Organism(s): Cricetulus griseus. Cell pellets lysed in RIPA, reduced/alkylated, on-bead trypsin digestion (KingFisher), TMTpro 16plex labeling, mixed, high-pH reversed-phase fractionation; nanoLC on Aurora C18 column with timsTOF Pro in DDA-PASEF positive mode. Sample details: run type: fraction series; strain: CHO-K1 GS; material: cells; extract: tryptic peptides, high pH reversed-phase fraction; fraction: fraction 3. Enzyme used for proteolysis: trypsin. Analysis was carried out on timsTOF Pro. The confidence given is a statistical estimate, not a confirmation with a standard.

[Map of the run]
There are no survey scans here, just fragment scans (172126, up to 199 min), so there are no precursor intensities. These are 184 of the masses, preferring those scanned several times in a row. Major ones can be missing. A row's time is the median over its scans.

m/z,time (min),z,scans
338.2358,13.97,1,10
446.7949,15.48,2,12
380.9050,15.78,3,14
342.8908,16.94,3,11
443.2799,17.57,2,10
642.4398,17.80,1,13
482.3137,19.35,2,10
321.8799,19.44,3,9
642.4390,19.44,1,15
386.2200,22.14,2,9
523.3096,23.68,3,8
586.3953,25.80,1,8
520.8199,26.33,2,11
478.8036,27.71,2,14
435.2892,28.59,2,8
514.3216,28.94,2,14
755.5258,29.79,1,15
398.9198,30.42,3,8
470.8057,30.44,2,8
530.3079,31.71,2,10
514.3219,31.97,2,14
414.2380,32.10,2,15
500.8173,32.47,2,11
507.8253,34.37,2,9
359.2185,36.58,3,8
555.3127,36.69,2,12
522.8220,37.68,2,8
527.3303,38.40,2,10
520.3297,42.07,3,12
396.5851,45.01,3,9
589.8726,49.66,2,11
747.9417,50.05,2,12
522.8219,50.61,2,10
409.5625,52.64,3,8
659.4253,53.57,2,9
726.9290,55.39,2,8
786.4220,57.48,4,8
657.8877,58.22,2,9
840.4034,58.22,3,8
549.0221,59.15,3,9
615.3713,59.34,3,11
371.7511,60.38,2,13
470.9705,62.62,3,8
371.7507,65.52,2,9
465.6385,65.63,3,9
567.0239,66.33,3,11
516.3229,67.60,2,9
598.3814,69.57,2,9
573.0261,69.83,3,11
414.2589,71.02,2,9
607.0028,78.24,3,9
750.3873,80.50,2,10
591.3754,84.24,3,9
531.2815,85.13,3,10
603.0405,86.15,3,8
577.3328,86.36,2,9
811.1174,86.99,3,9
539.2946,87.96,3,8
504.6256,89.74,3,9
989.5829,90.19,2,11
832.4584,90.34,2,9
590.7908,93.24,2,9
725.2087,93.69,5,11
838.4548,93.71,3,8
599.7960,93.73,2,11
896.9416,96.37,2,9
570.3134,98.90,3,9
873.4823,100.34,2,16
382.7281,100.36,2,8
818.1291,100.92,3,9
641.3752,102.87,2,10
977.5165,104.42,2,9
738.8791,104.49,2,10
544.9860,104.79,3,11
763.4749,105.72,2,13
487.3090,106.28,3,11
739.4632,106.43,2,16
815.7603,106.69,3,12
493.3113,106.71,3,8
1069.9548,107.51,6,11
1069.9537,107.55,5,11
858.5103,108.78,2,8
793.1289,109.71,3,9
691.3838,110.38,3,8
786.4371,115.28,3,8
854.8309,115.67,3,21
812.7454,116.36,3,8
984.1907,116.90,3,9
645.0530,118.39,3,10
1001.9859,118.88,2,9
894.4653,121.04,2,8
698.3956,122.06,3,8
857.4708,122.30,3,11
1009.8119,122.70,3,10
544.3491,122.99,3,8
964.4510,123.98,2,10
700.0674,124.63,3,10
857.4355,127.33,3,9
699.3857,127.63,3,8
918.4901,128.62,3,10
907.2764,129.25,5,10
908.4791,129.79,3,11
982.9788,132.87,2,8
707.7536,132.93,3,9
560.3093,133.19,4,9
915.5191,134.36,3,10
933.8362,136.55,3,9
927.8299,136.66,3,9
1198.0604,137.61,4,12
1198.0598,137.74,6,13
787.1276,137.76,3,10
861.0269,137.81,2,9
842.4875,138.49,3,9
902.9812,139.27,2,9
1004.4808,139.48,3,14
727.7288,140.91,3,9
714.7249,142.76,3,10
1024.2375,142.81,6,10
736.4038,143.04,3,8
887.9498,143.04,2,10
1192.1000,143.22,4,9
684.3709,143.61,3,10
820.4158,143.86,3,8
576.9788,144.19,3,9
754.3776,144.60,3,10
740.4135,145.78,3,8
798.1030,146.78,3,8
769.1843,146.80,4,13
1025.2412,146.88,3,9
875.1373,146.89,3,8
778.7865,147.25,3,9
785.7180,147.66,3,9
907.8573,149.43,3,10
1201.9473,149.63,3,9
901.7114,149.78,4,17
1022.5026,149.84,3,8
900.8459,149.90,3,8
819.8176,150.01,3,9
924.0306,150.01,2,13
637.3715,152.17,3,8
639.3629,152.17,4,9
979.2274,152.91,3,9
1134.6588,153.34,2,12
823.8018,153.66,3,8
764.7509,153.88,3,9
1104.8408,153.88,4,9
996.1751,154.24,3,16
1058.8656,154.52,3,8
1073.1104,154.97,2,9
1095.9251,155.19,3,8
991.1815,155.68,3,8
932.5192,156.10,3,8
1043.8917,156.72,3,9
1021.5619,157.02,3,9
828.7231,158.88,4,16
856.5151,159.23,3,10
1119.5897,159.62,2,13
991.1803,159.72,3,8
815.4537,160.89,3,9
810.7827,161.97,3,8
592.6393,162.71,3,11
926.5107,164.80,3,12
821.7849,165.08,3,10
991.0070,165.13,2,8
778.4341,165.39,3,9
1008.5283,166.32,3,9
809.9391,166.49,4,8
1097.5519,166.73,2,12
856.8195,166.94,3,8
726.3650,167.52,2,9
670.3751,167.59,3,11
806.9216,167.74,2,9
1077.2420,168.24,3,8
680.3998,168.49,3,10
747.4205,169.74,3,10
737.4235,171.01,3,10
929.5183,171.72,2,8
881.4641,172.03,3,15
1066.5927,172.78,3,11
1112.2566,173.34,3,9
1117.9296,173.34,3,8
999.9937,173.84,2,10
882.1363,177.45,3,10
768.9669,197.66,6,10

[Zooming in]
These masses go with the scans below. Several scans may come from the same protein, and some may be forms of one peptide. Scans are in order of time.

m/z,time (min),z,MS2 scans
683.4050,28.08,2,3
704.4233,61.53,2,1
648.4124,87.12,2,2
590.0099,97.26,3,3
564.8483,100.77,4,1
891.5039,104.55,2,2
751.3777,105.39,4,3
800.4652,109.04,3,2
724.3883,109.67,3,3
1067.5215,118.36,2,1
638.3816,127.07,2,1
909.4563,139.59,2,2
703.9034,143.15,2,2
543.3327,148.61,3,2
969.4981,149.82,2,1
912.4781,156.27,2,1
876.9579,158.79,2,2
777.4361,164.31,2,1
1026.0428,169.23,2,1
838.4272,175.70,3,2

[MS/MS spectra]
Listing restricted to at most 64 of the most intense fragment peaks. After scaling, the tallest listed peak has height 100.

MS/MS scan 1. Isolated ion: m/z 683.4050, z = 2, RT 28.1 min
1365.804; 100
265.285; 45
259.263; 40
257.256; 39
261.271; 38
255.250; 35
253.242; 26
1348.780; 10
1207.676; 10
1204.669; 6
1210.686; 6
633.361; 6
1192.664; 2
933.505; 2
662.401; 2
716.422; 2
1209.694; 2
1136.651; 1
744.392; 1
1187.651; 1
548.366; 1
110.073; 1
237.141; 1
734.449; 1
Suggested sequence: [+304.2071]-RGDQGPK[+304.2071] (90%)
From: Eukaryotic translation initiation factor 4 gamma 1 isoform 1 (H671_4g11665, A0A061I4T0)
Assigned peaks: y2 548.366, b3 633.361, y4-NH3 716.422, b4-NH3 744.392, precursor 1365.804

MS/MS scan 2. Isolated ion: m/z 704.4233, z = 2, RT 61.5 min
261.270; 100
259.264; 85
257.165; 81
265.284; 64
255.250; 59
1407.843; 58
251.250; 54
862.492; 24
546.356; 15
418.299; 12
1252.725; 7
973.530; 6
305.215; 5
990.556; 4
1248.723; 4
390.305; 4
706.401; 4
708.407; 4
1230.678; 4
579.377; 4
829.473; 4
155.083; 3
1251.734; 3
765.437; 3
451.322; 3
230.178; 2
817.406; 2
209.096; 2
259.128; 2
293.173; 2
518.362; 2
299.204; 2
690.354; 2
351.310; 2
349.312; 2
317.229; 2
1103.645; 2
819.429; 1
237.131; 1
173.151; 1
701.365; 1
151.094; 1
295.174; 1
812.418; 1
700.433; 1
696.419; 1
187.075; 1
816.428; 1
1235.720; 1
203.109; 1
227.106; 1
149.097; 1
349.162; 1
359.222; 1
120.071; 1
Suggested sequence: [+304.2071]-IQPGEQK[+304.2071] (90%)
From: Eukaryotic translation initiation factor 4 gamma 1 isoform 1 (H671_4g11665, A0A061I4T0)
Assigned peaks: whole tag 305.215, a1 390.305, b1 418.299, y1 451.322, a2 518.362, b2 546.356, y2 579.377, b4 700.433, y3 708.407, y4 765.437, b5 829.473, y5 862.492, y6-NH3 973.530, y6 990.556, precursor 1407.843

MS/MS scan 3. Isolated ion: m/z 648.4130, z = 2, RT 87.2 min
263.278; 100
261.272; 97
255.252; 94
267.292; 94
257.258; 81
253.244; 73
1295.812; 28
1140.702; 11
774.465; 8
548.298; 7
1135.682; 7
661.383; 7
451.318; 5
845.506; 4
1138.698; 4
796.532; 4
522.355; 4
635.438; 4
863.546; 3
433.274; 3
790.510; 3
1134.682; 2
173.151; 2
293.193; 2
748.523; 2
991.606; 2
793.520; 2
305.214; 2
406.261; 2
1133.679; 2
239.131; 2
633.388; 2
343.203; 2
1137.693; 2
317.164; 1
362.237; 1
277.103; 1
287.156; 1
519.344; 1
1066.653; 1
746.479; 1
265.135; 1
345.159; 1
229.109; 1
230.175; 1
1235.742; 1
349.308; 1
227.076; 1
Suggested sequence: [+304.2071]-GADILAK[+304.2071] (85%)
From: Monoacylglycerol lipase ABHD6 (Abhd6, A0A9J7F095)
Assigned peaks: whole tag 305.214, b1 362.237, b2 433.274, y1 451.318, y2 522.355, b3 548.298, a4 633.388, y3 635.438, b4 661.383, y4 748.523, b5 774.465, b6 845.506, y5 863.546, precursor 1295.812

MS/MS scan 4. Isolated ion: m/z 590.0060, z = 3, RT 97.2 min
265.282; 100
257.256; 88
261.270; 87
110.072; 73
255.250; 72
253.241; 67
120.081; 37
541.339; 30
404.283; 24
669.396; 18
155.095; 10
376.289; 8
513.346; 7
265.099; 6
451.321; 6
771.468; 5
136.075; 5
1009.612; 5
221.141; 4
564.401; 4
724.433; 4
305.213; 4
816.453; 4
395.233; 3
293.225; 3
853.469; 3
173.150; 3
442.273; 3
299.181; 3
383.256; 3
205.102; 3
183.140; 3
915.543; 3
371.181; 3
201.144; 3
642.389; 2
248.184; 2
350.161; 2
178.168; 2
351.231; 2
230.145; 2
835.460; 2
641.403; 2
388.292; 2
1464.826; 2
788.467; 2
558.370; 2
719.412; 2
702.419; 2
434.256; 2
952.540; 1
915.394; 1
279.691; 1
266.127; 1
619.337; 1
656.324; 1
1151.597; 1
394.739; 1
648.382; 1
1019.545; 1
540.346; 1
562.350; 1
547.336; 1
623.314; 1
Suggested sequence: [+304.2071]-VHQFVEC[+57.0215]LK[+304.2071] (99%)
From: Monoacylglycerol lipase ABHD6 (Abhd6, A0A9J7F095)
Assigned peaks: H immonium 110.072, F immonium 120.081, whole tag 305.213, a1 376.289, b1 404.283, y1 451.321, a2 513.346, b2 541.339, y2 564.401, a3 641.403, b3 669.396, y3 724.433, a4 788.467, b4 816.453, y4-H2O 835.460, y4 853.469, b5 915.543, y5 952.540

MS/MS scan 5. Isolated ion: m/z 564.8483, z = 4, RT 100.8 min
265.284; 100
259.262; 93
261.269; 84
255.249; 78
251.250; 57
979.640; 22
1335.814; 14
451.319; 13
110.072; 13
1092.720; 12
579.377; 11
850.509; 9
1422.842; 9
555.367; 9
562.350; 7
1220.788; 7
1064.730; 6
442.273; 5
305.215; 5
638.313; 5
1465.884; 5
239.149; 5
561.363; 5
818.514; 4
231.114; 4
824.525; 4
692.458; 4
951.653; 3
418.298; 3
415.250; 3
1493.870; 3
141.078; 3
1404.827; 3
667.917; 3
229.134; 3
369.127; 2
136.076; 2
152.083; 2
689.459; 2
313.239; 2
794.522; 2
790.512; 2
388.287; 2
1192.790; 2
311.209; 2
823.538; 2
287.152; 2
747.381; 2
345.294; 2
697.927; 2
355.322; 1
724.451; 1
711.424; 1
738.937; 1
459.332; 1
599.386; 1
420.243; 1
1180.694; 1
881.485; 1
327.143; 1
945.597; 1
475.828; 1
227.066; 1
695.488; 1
Suggested sequence: [+304.2071]-LK[+304.2071]ELQDSAAIQK[+304.2071] (99%)
From: Monoacylglycerol lipase ABHD6 (Abhd6, A0A9J7F095)
Assigned peaks: whole tag 305.215, b1 418.298, y1 451.319, y2-H2O 561.363, y2-NH3 562.350, y2 579.377, y3 692.458, b8-NH3 2+ 738.937, a3 951.653, b3 979.640, a4 1064.730, b4 1092.720, a5 1192.790, b5 1220.788, b6 1335.814, b7-H2O 1404.827, b7 1422.842, a8 1465.884, b8 1493.870

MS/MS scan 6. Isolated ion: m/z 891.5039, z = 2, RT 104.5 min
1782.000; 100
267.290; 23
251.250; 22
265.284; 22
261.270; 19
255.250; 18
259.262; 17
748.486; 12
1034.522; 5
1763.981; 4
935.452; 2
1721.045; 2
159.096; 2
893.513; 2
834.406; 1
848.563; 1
Suggested sequence: [+304.2071]-DGGWNTVPISK[+304.2071] (90%)
From: Eukaryotic translation initiation factor 4 gamma 1 isoform 1 (H671_4g11665, A0A061I4T0)
Assigned peaks: y4 748.486, b5 834.406, b6 935.452, b7 1034.522, precursor 1782.000

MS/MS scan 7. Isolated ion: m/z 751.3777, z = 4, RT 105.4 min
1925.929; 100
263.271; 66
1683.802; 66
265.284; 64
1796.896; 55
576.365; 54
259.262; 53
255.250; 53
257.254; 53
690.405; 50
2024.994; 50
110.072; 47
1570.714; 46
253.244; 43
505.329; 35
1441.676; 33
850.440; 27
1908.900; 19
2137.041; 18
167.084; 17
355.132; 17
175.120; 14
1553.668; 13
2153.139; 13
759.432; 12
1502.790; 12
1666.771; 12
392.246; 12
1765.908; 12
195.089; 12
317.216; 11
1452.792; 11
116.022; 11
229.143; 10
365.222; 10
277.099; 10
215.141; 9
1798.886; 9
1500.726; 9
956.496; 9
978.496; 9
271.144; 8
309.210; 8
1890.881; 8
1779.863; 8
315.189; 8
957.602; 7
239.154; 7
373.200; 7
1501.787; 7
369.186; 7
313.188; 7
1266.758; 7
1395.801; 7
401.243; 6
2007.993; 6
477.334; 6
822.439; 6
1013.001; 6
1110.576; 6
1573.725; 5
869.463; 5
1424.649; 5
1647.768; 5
Suggested sequence: [+304.2071]-SIANC[+57.0215]QVELLENC[+57.0215]GHSVVMERPR (99%)
From: Monoacylglycerol lipase ABHD6 (Abhd6, A0A9J7F095)
Assigned peaks: H immonium 110.072, y1 175.120, int. GH 195.089, b1 392.246, a2 477.334, b2 505.329, b3 576.365, b4 690.405, a5 822.439, b5 850.440, y7-NH3 869.463, y8-NH3 956.496, b6 978.496, y17 2+ 1013.001, y9 1110.576, y12-NH3 1424.649, y12 1441.676, y13 1570.714, y14-NH3 1666.771, y14 1683.802, y15-NH3 1779.863, y15 1796.896, y16-NH3 1908.900, y16 1925.929, y17 2024.994

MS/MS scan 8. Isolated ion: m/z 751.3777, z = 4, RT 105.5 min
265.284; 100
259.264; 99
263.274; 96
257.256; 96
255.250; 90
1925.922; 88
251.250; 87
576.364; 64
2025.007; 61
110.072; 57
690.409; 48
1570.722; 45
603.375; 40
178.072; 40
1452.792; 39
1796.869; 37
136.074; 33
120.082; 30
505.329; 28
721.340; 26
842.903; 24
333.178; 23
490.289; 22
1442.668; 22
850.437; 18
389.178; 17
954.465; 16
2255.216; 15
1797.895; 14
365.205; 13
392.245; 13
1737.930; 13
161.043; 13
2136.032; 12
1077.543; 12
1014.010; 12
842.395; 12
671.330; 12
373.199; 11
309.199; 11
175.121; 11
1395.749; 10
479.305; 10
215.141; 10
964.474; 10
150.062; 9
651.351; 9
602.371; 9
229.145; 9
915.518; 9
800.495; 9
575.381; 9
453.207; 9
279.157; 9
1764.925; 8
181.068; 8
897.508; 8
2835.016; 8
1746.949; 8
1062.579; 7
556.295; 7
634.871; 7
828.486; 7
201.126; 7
The same precursor as scan 7 and at about the same time. Recurring here: scan 7's b3, b4, b5, y1, y13, y15, y16 and y17.
Suggested sequence: [+304.2071]-SIANC[+57.0215]QVELLENC[+57.0215]GHSVVMERPR (99%)
From: Monoacylglycerol lipase ABHD6 (Abhd6, A0A9J7F095)
Assigned peaks: H immonium 110.072, y1 175.121, y4 2+ 279.157, b1 392.245, b2 505.329, b3 576.364, y5-NH3 671.330, b4 690.409, y12 2+ 721.340, y14 2+ 842.395, b5 850.437, y16-H2O 2+ 954.465, y13 1570.722, y15 1796.869, y16 1925.922, y17 2025.007, y18-NH3 2136.032

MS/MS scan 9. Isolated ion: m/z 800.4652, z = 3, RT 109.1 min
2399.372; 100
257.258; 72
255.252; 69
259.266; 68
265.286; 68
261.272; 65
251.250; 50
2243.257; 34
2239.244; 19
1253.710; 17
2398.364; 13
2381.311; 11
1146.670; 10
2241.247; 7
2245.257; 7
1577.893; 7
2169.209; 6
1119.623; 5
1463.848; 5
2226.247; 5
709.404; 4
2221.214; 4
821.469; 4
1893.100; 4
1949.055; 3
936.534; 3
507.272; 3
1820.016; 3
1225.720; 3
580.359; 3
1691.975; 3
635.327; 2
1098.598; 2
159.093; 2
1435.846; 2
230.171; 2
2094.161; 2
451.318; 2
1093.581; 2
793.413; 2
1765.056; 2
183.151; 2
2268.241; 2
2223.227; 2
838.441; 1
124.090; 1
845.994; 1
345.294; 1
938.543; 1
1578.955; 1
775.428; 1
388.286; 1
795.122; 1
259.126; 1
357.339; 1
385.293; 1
Suggested sequence: [+304.2071]-SDQWK[+304.2071]PLNLEEK[+304.2071] (90%)
From: Eukaryotic translation initiation factor 4 gamma 1 isoform 1 (H671_4g11665, A0A061I4T0)
Assigned peaks: W immonium 159.093, y1 451.318, b2 507.272, y2 580.359, b3 635.327, y3 709.404, b9 2+ 845.994, y5 936.534, y10-NH3 2+ 938.543, y7 1146.670, a5 1225.720, b5 1253.710, a7 1435.846, b7 1463.848, b8 1577.893, y8 1578.955, y9 1765.056, b10 1820.016, y10 1893.100, b11 1949.055, precursor 2399.372

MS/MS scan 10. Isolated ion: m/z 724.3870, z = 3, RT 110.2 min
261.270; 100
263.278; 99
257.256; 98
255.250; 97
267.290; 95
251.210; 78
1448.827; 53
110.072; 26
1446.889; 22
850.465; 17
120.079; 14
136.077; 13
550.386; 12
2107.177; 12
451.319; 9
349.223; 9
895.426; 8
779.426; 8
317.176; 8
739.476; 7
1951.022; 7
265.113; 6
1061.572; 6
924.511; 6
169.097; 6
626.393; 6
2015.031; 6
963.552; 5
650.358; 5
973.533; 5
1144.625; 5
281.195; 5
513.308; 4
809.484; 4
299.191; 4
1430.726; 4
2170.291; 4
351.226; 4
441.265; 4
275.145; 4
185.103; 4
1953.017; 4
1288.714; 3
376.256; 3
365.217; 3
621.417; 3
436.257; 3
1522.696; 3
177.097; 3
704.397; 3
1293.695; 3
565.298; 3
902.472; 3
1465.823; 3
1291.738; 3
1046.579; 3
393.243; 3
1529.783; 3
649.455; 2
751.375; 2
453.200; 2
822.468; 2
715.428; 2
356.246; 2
Suggested sequence: [+304.2071]-MLTEAIM[+15.9949]HDC[+57.0215]VVK[+304.2071] (90%)
From: Eukaryotic translation initiation factor 4 gamma 1 isoform 1 (H671_4g11665, A0A061I4T0)
Assigned peaks: H immonium 110.072, b1 436.257, y1 451.319, y2 550.386, y3 649.455, b4 779.426, y4 809.484, a5 822.468, b5 850.465, y5 924.511, b6 963.552, b7-CH4SO 1046.579, y6 1061.572, b10 1522.696

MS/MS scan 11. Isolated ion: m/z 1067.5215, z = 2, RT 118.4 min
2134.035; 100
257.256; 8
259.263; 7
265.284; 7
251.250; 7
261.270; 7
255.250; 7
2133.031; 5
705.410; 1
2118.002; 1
Suggested sequence: [+304.2071]-AISEPNFSVAYANMC[+57.0215]R (60%)
From: Eukaryotic translation initiation factor 4 gamma 1 isoform 1 (H671_4g11665, A0A061I4T0), if the peptide is right
Assigned peaks: b4 705.410, precursor 2134.035

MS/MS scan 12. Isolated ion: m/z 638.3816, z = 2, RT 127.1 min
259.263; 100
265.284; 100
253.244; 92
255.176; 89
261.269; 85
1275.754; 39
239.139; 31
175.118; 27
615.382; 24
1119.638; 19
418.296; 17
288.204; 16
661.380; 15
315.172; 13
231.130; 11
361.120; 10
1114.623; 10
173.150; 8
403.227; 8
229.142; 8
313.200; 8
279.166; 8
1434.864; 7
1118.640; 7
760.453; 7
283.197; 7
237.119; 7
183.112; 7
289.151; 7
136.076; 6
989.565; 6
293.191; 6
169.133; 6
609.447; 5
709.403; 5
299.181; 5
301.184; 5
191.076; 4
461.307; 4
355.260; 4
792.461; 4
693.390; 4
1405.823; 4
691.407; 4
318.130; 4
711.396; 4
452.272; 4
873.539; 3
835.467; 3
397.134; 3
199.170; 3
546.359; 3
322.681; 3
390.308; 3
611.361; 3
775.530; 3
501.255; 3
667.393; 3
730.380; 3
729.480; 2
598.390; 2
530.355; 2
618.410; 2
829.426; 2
Suggested sequence: [+304.2071]-LQDVLDLR (80%)
From: Eukaryotic translation initiation factor 4 gamma 1 isoform 1 (H671_4g11665, A0A061I4T0), if the peptide is right
Assigned peaks: y1 175.118, y2 288.204, a1 390.308, y3 403.227, b1 418.296, b2 546.359, y5 615.382, b3 661.380, b4 760.453, b5 873.539, precursor 1275.754

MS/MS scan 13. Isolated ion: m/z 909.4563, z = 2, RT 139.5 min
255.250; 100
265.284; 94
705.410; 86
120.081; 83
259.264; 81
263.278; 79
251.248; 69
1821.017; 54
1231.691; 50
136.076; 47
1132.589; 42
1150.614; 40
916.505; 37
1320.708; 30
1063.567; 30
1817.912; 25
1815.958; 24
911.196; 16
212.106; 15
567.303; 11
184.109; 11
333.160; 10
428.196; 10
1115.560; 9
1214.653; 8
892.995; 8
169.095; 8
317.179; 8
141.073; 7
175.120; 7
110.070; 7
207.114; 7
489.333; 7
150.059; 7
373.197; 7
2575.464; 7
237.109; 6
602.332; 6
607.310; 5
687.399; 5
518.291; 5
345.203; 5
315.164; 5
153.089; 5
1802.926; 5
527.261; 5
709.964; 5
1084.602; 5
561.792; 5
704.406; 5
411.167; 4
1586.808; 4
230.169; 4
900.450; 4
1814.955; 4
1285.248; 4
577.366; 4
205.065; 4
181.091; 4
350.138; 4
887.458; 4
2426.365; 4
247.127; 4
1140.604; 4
Suggested sequence: [+304.2071]-AISEPNFSVAYANM (99%)
From: Eukaryotic translation initiation factor 4 gamma 1 isoform 1 (H671_4g11665, A0A061I4T0)
Assigned peaks: F immonium 120.081, Y immonium 136.076, y1 150.059, b2 489.333, b4-H2O 687.399, b4 705.410, precursor-H2O 2+ 900.450, b6 916.505, b7 1063.567, b8-H2O 1132.589, b8 1150.614, b10 1320.708, precursor 1817.912

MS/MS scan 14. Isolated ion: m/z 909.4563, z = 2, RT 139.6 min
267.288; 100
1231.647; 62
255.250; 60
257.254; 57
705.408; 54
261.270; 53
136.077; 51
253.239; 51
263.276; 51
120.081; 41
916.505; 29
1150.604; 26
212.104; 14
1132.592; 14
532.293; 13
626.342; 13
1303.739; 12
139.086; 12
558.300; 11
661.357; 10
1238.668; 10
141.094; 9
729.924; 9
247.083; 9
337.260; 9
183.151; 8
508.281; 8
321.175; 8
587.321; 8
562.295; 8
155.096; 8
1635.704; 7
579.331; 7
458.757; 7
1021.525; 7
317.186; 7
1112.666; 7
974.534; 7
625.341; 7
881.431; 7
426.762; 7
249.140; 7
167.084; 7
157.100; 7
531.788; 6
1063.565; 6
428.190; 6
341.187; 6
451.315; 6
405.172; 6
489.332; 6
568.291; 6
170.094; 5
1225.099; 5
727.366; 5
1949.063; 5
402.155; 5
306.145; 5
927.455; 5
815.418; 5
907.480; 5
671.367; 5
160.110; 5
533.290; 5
Same precursor as scan 13 and at about the same time. The peaks in common include that scan's b2, b4, b6, b7 and b8.
Suggested sequence: [+304.2071]-AISEPNFSVAYANM (75%)
From: Eukaryotic translation initiation factor 4 gamma 1 isoform 1 (H671_4g11665, A0A061I4T0), if the peptide is right
Assigned peaks: F immonium 120.081, Y immonium 136.077, int. AYA 306.145, b2 489.332, b4 705.408, b6 916.505, b7 1063.565, b8-H2O 1132.592, b8 1150.604, b9-H2O 1231.647

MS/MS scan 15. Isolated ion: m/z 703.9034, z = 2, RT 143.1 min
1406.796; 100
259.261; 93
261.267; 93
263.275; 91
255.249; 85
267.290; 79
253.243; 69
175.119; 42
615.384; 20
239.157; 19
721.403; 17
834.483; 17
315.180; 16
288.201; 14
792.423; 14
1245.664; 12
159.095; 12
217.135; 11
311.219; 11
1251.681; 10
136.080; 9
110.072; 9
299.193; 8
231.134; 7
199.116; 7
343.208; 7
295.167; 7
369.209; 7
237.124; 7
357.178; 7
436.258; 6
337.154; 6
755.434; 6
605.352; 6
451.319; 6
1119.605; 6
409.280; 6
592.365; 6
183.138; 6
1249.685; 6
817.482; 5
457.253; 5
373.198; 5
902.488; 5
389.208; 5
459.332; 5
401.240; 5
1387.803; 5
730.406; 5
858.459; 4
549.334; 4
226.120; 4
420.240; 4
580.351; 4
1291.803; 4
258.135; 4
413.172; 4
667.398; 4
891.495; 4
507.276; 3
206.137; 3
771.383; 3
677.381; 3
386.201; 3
Suggested sequence: [+304.2071]-MLQDVLDLR (85%)
From: Eukaryotic translation initiation factor 4 gamma 1 isoform 1 (H671_4g11665, A0A061I4T0)
Assigned peaks: y1 175.119, y2 288.201, y5-H2O 2+ 299.193, y3-NH3 386.201, b1 436.258, b2 549.334, y5 615.384, y6 730.406, b4 792.423, y7 858.459, b5 891.495, b7 1119.605, precursor 1406.796

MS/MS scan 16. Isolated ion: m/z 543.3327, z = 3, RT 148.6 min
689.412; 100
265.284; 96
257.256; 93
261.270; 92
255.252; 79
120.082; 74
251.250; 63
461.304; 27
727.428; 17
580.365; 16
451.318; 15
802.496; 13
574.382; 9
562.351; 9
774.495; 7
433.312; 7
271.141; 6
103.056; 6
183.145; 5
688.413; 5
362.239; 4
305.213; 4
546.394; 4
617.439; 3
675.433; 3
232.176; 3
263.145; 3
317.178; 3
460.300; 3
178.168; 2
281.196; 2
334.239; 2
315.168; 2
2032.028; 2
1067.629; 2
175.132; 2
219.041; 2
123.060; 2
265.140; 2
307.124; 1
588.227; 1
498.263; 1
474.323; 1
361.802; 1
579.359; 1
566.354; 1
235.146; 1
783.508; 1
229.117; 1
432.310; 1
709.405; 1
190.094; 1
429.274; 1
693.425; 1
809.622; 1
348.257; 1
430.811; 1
Suggested sequence: [+304.2071]-GVIDLVFEK[+304.2071] (99%)
From: a variant or close relative of Eukaryotic translation initiation factor 4 gamma 1 isoform 1 (H671_4g11665, A0A061I4T0)
Assigned peaks: F immonium 120.082, whole tag 305.213, a1 334.239, b1 362.239, a2 433.312, y1 451.318, b2 461.304, a3 546.394, y2-H2O 562.351, b3 574.382, y2 580.365, b4 689.412, y3 727.428, b5 802.496

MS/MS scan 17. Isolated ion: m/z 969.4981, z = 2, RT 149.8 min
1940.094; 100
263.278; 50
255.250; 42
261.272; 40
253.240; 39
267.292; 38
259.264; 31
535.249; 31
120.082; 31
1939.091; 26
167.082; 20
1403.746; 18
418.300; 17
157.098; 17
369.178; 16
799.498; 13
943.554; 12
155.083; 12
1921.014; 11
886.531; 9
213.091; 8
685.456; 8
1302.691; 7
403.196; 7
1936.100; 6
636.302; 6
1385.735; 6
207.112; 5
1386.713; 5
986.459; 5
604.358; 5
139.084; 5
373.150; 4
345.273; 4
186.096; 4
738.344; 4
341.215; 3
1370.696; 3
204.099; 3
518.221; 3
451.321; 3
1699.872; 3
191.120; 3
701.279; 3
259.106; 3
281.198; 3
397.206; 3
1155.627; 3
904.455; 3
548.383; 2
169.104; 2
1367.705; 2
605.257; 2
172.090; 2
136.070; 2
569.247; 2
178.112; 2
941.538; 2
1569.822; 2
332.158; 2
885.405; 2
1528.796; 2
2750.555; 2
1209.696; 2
Suggested sequence: [+304.2071]-LPGINSGPDFTPSFAN (99%)
From: Eukaryotic translation initiation factor 4 gamma 1 isoform 1 (H671_4g11665, A0A061I4T0)
Assigned peaks: F immonium 120.082, y2 204.099, int. PSF 332.158, int. PSFA 403.196, b1 418.300, y5-NH3 518.221, y5 535.249, y6 636.302, b4 685.456, b5 799.498, b6 886.531, b7 943.554, b9 1155.627, b10 1302.691, b11-H2O 1385.735, b11-NH3 1386.713, b11 1403.746, b13-H2O 1569.822

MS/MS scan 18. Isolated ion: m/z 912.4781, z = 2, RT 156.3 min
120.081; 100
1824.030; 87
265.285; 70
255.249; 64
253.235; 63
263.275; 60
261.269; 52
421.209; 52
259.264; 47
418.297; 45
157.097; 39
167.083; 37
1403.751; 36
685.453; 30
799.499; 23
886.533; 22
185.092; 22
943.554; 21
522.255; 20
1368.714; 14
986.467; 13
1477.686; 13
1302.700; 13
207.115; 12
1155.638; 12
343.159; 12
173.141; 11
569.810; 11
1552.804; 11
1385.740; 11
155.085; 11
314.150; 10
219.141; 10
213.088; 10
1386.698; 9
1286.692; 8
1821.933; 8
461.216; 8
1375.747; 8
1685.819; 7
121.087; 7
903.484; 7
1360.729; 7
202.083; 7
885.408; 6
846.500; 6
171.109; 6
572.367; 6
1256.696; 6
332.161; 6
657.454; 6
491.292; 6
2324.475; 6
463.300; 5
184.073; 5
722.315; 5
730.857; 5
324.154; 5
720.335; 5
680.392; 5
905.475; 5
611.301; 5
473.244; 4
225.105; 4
Relative to scan 17, the neutral mass is about 114.04 Da lighter. Shared peaks include scan 17's b1, b4, b5, b6, b7, b9, b10 and b11. Shifted by that mass: that scan's y5 to 421.209 (y4 here), y6 to 522.255 (y5 here).
Suggested sequence: [+304.2071]-LPGINSGPDFTPSFA (99%)
From: Eukaryotic translation initiation factor 4 gamma 1 isoform 1 (H671_4g11665, A0A061I4T0)
Assigned peaks: F immonium 120.081, int. PSF-H2O 314.150, y3 324.154, int. PSF 332.161, b1 418.297, y4 421.209, y5 522.255, b3 572.367, b4 685.453, b5 799.499, b6 886.533, precursor-H2O 2+ 903.484, b7 943.554, b9 1155.638, b10 1302.700, a11 1375.747, b11-H2O 1385.740, b11 1403.751

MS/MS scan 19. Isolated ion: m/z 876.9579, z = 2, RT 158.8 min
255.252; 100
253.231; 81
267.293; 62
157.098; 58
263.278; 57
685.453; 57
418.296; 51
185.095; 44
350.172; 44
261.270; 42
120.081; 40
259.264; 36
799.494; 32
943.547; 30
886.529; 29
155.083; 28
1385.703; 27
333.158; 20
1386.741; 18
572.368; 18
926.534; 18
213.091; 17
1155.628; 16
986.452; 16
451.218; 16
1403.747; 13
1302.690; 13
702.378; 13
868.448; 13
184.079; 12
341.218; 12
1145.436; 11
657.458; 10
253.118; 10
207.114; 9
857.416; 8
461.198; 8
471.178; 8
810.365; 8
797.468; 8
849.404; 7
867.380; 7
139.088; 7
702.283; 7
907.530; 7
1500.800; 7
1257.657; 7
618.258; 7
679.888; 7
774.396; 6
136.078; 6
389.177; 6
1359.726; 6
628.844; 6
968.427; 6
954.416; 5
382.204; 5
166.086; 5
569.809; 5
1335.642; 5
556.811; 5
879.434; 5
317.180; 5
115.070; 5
Against scan 18, the neutral mass is about 71.04 Da lighter. Shared peaks include that scan's b3, b4, b5, b6, b7, b9, b10 and b11. Shifted by that mass: scan 18's y3 to 253.118 (y2 here), y4 to 350.172 (y3 here), y5 to 451.218 (y4 here).
Suggested sequence: [+304.2071]-LPGINSGPDFTPSF (99%)
From: Eukaryotic translation initiation factor 4 gamma 1 isoform 1 (H671_4g11665, A0A061I4T0)
Assigned peaks: F immonium 120.081, y1 166.086, y2 253.118, y3 350.172, int. PGIN 382.204, b1 418.296, y4 451.218, int. PDFT 461.198, b3 572.368, a4 657.458, b4 685.453, b5 799.494, y7 810.365, y8 867.380, precursor-NH3 2+ 868.448, b6 886.529, b7-NH3 926.534, b7 943.547, y9 954.416, b9 1155.628, b10 1302.690, b11 1403.747, b12 1500.800

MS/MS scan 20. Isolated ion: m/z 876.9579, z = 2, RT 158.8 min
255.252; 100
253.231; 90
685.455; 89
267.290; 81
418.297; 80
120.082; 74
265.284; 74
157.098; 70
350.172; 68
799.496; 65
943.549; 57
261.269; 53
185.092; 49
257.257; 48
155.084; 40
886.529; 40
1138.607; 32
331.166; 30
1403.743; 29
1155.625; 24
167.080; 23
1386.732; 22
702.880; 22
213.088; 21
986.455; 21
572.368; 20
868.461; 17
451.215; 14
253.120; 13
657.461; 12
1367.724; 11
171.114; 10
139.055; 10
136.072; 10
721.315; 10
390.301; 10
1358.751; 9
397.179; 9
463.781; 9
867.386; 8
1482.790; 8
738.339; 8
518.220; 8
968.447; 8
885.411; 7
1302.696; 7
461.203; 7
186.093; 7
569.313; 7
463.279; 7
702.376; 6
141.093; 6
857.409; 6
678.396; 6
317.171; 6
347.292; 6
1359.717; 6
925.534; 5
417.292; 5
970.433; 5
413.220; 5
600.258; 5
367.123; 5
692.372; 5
The same precursor as scan 19 and at about the same time. Recurring here: that scan's b7, b9, b10, b11, y2, y3, y4 and y8.
Suggested sequence: [+304.2071]-LPGINSGPDFTPSF (99%)
From: Eukaryotic translation initiation factor 4 gamma 1 isoform 1 (H671_4g11665, A0A061I4T0)
Assigned peaks: F immonium 120.082, int. PS-CO 157.098, int. PS-H2O 167.080, int. GI 171.114, int. PS 185.092, int. PS isotope 186.093, int. PD 213.088, y2 253.120, y3 350.172, a1 390.301, b1 418.297, y4 451.215, int. PDFT 461.203, b3 572.368, a4 657.461, b4 685.455, b5 799.496, y8 867.386, b6 886.529, b7-H2O 925.534, b7 943.549, b9-NH3 1138.607, b9 1155.625, b10 1302.696, b11 1403.743, b12-H2O 1482.790

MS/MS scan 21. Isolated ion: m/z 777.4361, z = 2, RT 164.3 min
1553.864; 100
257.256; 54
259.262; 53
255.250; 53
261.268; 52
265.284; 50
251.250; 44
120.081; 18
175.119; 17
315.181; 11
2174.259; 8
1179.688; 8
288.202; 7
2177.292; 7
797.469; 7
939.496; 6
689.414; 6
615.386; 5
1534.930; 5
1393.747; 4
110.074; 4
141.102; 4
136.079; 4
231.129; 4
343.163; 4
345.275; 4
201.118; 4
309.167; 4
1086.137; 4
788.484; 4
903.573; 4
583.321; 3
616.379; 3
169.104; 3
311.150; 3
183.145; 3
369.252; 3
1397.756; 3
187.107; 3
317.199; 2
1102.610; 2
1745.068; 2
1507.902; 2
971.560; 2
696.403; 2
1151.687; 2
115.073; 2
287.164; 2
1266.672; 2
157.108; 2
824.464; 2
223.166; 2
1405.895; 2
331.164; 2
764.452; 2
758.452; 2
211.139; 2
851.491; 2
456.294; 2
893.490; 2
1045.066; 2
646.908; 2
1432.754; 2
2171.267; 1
Compared with scan 15, the neutral mass is about 147.07 Da heavier. Shared peaks include scan 15's y1, y2 and y5. Moved by the same mass: that scan's b1 to 583.321 (b2 here), b2 to 696.403 (b3 here), b4 to 939.496 (b5 here), b7 to 1266.672 (b8 here).
Suggested sequence: [+304.2071]-FMLQDVLDLR (60%); [+304.2071]-FMLQDVIDLR (30%)
Mass alone cannot separate the I and L versions.
From: Eukaryotic translation initiation factor 4 gamma 1 isoform 1 (H671_4g11665, A0A061I4T0)
Assigned peaks for the leading candidate: F immonium 120.081, y1-H2O 157.108, y1 175.119, y2 288.202, b2 583.321, y5 615.386, b3 696.403, b4 824.464, b5 939.496, y8 971.560, y9 1102.610, b8 1266.672, precursor 1553.864
Likely co-fragmented peptide: [+304.2071]-LK[+304.2071]EAELLEPLMPAIR, 3+, precursor 777.80. Ions: y4 456.294, y7 797.469, b7 1405.895, b8 1534.930, b10 1745.068

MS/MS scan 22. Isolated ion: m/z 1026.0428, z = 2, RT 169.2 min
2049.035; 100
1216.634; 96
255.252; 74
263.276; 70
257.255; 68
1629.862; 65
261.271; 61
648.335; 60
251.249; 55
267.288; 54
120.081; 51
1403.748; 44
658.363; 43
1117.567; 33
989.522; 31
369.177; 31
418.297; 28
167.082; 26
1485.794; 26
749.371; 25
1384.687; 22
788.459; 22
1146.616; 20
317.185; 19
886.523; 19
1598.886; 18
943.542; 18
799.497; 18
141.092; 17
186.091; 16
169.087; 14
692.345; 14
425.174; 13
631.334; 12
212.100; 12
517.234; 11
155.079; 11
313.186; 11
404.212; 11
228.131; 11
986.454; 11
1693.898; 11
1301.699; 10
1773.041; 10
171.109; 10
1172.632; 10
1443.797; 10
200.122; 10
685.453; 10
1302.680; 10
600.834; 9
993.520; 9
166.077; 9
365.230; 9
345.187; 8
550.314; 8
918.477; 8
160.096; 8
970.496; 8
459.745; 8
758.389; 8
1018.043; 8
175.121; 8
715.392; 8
Relative to scan 17, this peptide measures about 113.09 Da heavier. Shared peaks include scan 17's b1, b4, b5, b6, b7, b10 and b11. Shifted by that mass: that scan's y2 to 317.185 (y3 here), y5 to 648.335 (y6 here).
Suggested sequence: [+304.2071]-LPGINSGPDFTPSFANL (99%)
From: Eukaryotic translation initiation factor 4 gamma 1 isoform 1 (H671_4g11665, A0A061I4T0)
Assigned peaks: F immonium 120.081, y2-H2O 228.131, y3 317.185, b1 418.297, y6 648.335, b4 685.453, y7 749.371, b5 799.497, b6 886.523, b7 943.542, b10 1302.680, b11 1403.748

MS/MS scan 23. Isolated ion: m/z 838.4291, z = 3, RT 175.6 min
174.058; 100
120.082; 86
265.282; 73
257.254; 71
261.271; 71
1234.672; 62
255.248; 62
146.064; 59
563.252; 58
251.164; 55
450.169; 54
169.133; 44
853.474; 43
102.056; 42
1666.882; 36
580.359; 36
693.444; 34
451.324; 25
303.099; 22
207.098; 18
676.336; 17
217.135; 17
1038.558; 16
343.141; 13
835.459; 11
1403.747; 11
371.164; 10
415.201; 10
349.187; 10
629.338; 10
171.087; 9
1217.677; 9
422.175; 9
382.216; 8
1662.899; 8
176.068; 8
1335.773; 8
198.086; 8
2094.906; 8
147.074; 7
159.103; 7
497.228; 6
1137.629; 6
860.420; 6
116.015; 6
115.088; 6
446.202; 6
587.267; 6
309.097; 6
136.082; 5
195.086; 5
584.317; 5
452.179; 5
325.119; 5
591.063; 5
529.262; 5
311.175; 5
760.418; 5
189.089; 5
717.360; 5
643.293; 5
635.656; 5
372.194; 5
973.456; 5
Suggested sequence: [+42.0106]-MEFLLGNPFSTPVGQC[+57.0215]LEK[+304.2071] (99%)
From: TOM1-like protein 2 isoform X2 (Tom1l2, A0A9J7JXI9)
Assigned peaks: E immonium 102.056, F immonium 120.082, a1 146.064, b1 174.058, b2 303.099, a3 422.175, int. NPFS 446.202, b3 450.169, y1 451.324, b4 563.252, y2 580.359, b5 676.336, y3 693.444, y4-H2O 835.459, y4 853.474, y6 1038.558, y7 1137.629, y8 1234.672, y12 1666.882

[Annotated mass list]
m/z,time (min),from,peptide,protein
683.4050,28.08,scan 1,[+304.2071]-RGDQGPK[+304.2071],Eukaryotic translation initiation factor 4 gamma 1 isoform 1 (A0A061I4T0)
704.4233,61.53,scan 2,[+304.2071]-IQPGEQK[+304.2071],Eukaryotic translation initiation factor 4 gamma 1 isoform 1 (A0A061I4T0)
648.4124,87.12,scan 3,[+304.2071]-GADILAK[+304.2071],Abhd6
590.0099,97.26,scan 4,[+304.2071]-VHQFVEC[+57.0215]LK[+304.2071],Abhd6
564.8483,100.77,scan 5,[+304.2071]-LK[+304.2071]ELQDSAAIQK[+304.2071],Abhd6
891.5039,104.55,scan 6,[+304.2071]-DGGWNTVPISK[+304.2071],Eukaryotic translation initiation factor 4 gamma 1 isoform 1 (A0A061I4T0)
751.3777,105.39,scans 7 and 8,[+304.2071]-SIANC[+57.0215]QVELLENC[+57.0215]GHSVVMERPR,Abhd6
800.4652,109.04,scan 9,[+304.2071]-SDQWK[+304.2071]PLNLEEK[+304.2071],Eukaryotic translation initiation factor 4 gamma 1 isoform 1 (A0A061I4T0)
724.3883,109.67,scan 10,[+304.2071]-MLTEAIM[+15.9949]HDC[+57.0215]VVK[+304.2071],Eukaryotic translation initiation factor 4 gamma 1 isoform 1 (A0A061I4T0)
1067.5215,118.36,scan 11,[+304.2071]-AISEPNFSVAYANMC[+57.0215]R (uncertain),"Eukaryotic translation initiation factor 4 gamma 1 isoform 1 (A0A061I4T0), if the peptide is right"
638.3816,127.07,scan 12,[+304.2071]-LQDVLDLR (uncertain),"Eukaryotic translation initiation factor 4 gamma 1 isoform 1 (A0A061I4T0), if the peptide is right"
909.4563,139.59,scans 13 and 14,[+304.2071]-AISEPNFSVAYANM,Eukaryotic translation initiation factor 4 gamma 1 isoform 1 (A0A061I4T0)
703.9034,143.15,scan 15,[+304.2071]-MLQDVLDLR,Eukaryotic translation initiation factor 4 gamma 1 isoform 1 (A0A061I4T0)
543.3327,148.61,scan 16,[+304.2071]-GVIDLVFEK[+304.2071],a variant or close relative of Eukaryotic translation initiation factor 4 gamma 1 isoform 1 (A0A061I4T0)
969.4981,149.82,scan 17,[+304.2071]-LPGINSGPDFTPSFAN,Eukaryotic translation initiation factor 4 gamma 1 isoform 1 (A0A061I4T0)
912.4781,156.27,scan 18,[+304.2071]-LPGINSGPDFTPSFA,Eukaryotic translation initiation factor 4 gamma 1 isoform 1 (A0A061I4T0)
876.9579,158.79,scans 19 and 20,[+304.2071]-LPGINSGPDFTPSF,Eukaryotic translation initiation factor 4 gamma 1 isoform 1 (A0A061I4T0)
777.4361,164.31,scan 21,[+304.2071]-FMLQDVLDLR (I or L uncertain),Eukaryotic translation initiation factor 4 gamma 1 isoform 1 (A0A061I4T0)
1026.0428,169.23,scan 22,[+304.2071]-LPGINSGPDFTPSFANL,Eukaryotic translation initiation factor 4 gamma 1 isoform 1 (A0A061I4T0)
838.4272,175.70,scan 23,[+42.0106]-MEFLLGNPFSTPVGQC[+57.0215]LEK[+304.2071],Tom1l2

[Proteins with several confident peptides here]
- Scans 1, 2, 6, 9, 10, 13, 15, 16, 17, 18, 19, 20, 21 and 22: 13 peptides of Eukaryotic translation initiation factor 4 gamma 1 isoform 1 (H671_4g11665, A0A061I4T0) or of its close relatives. Scans 11, 12 and 14 may belong here too.
- Scans 3, 4, 5, 7 and 8: 4 peptides of Monoacylglycerol lipase ABHD6 (Abhd6, A0A9J7F095). These scans cover residues 180-188, 240-251 and 337-366 of its 389 residues.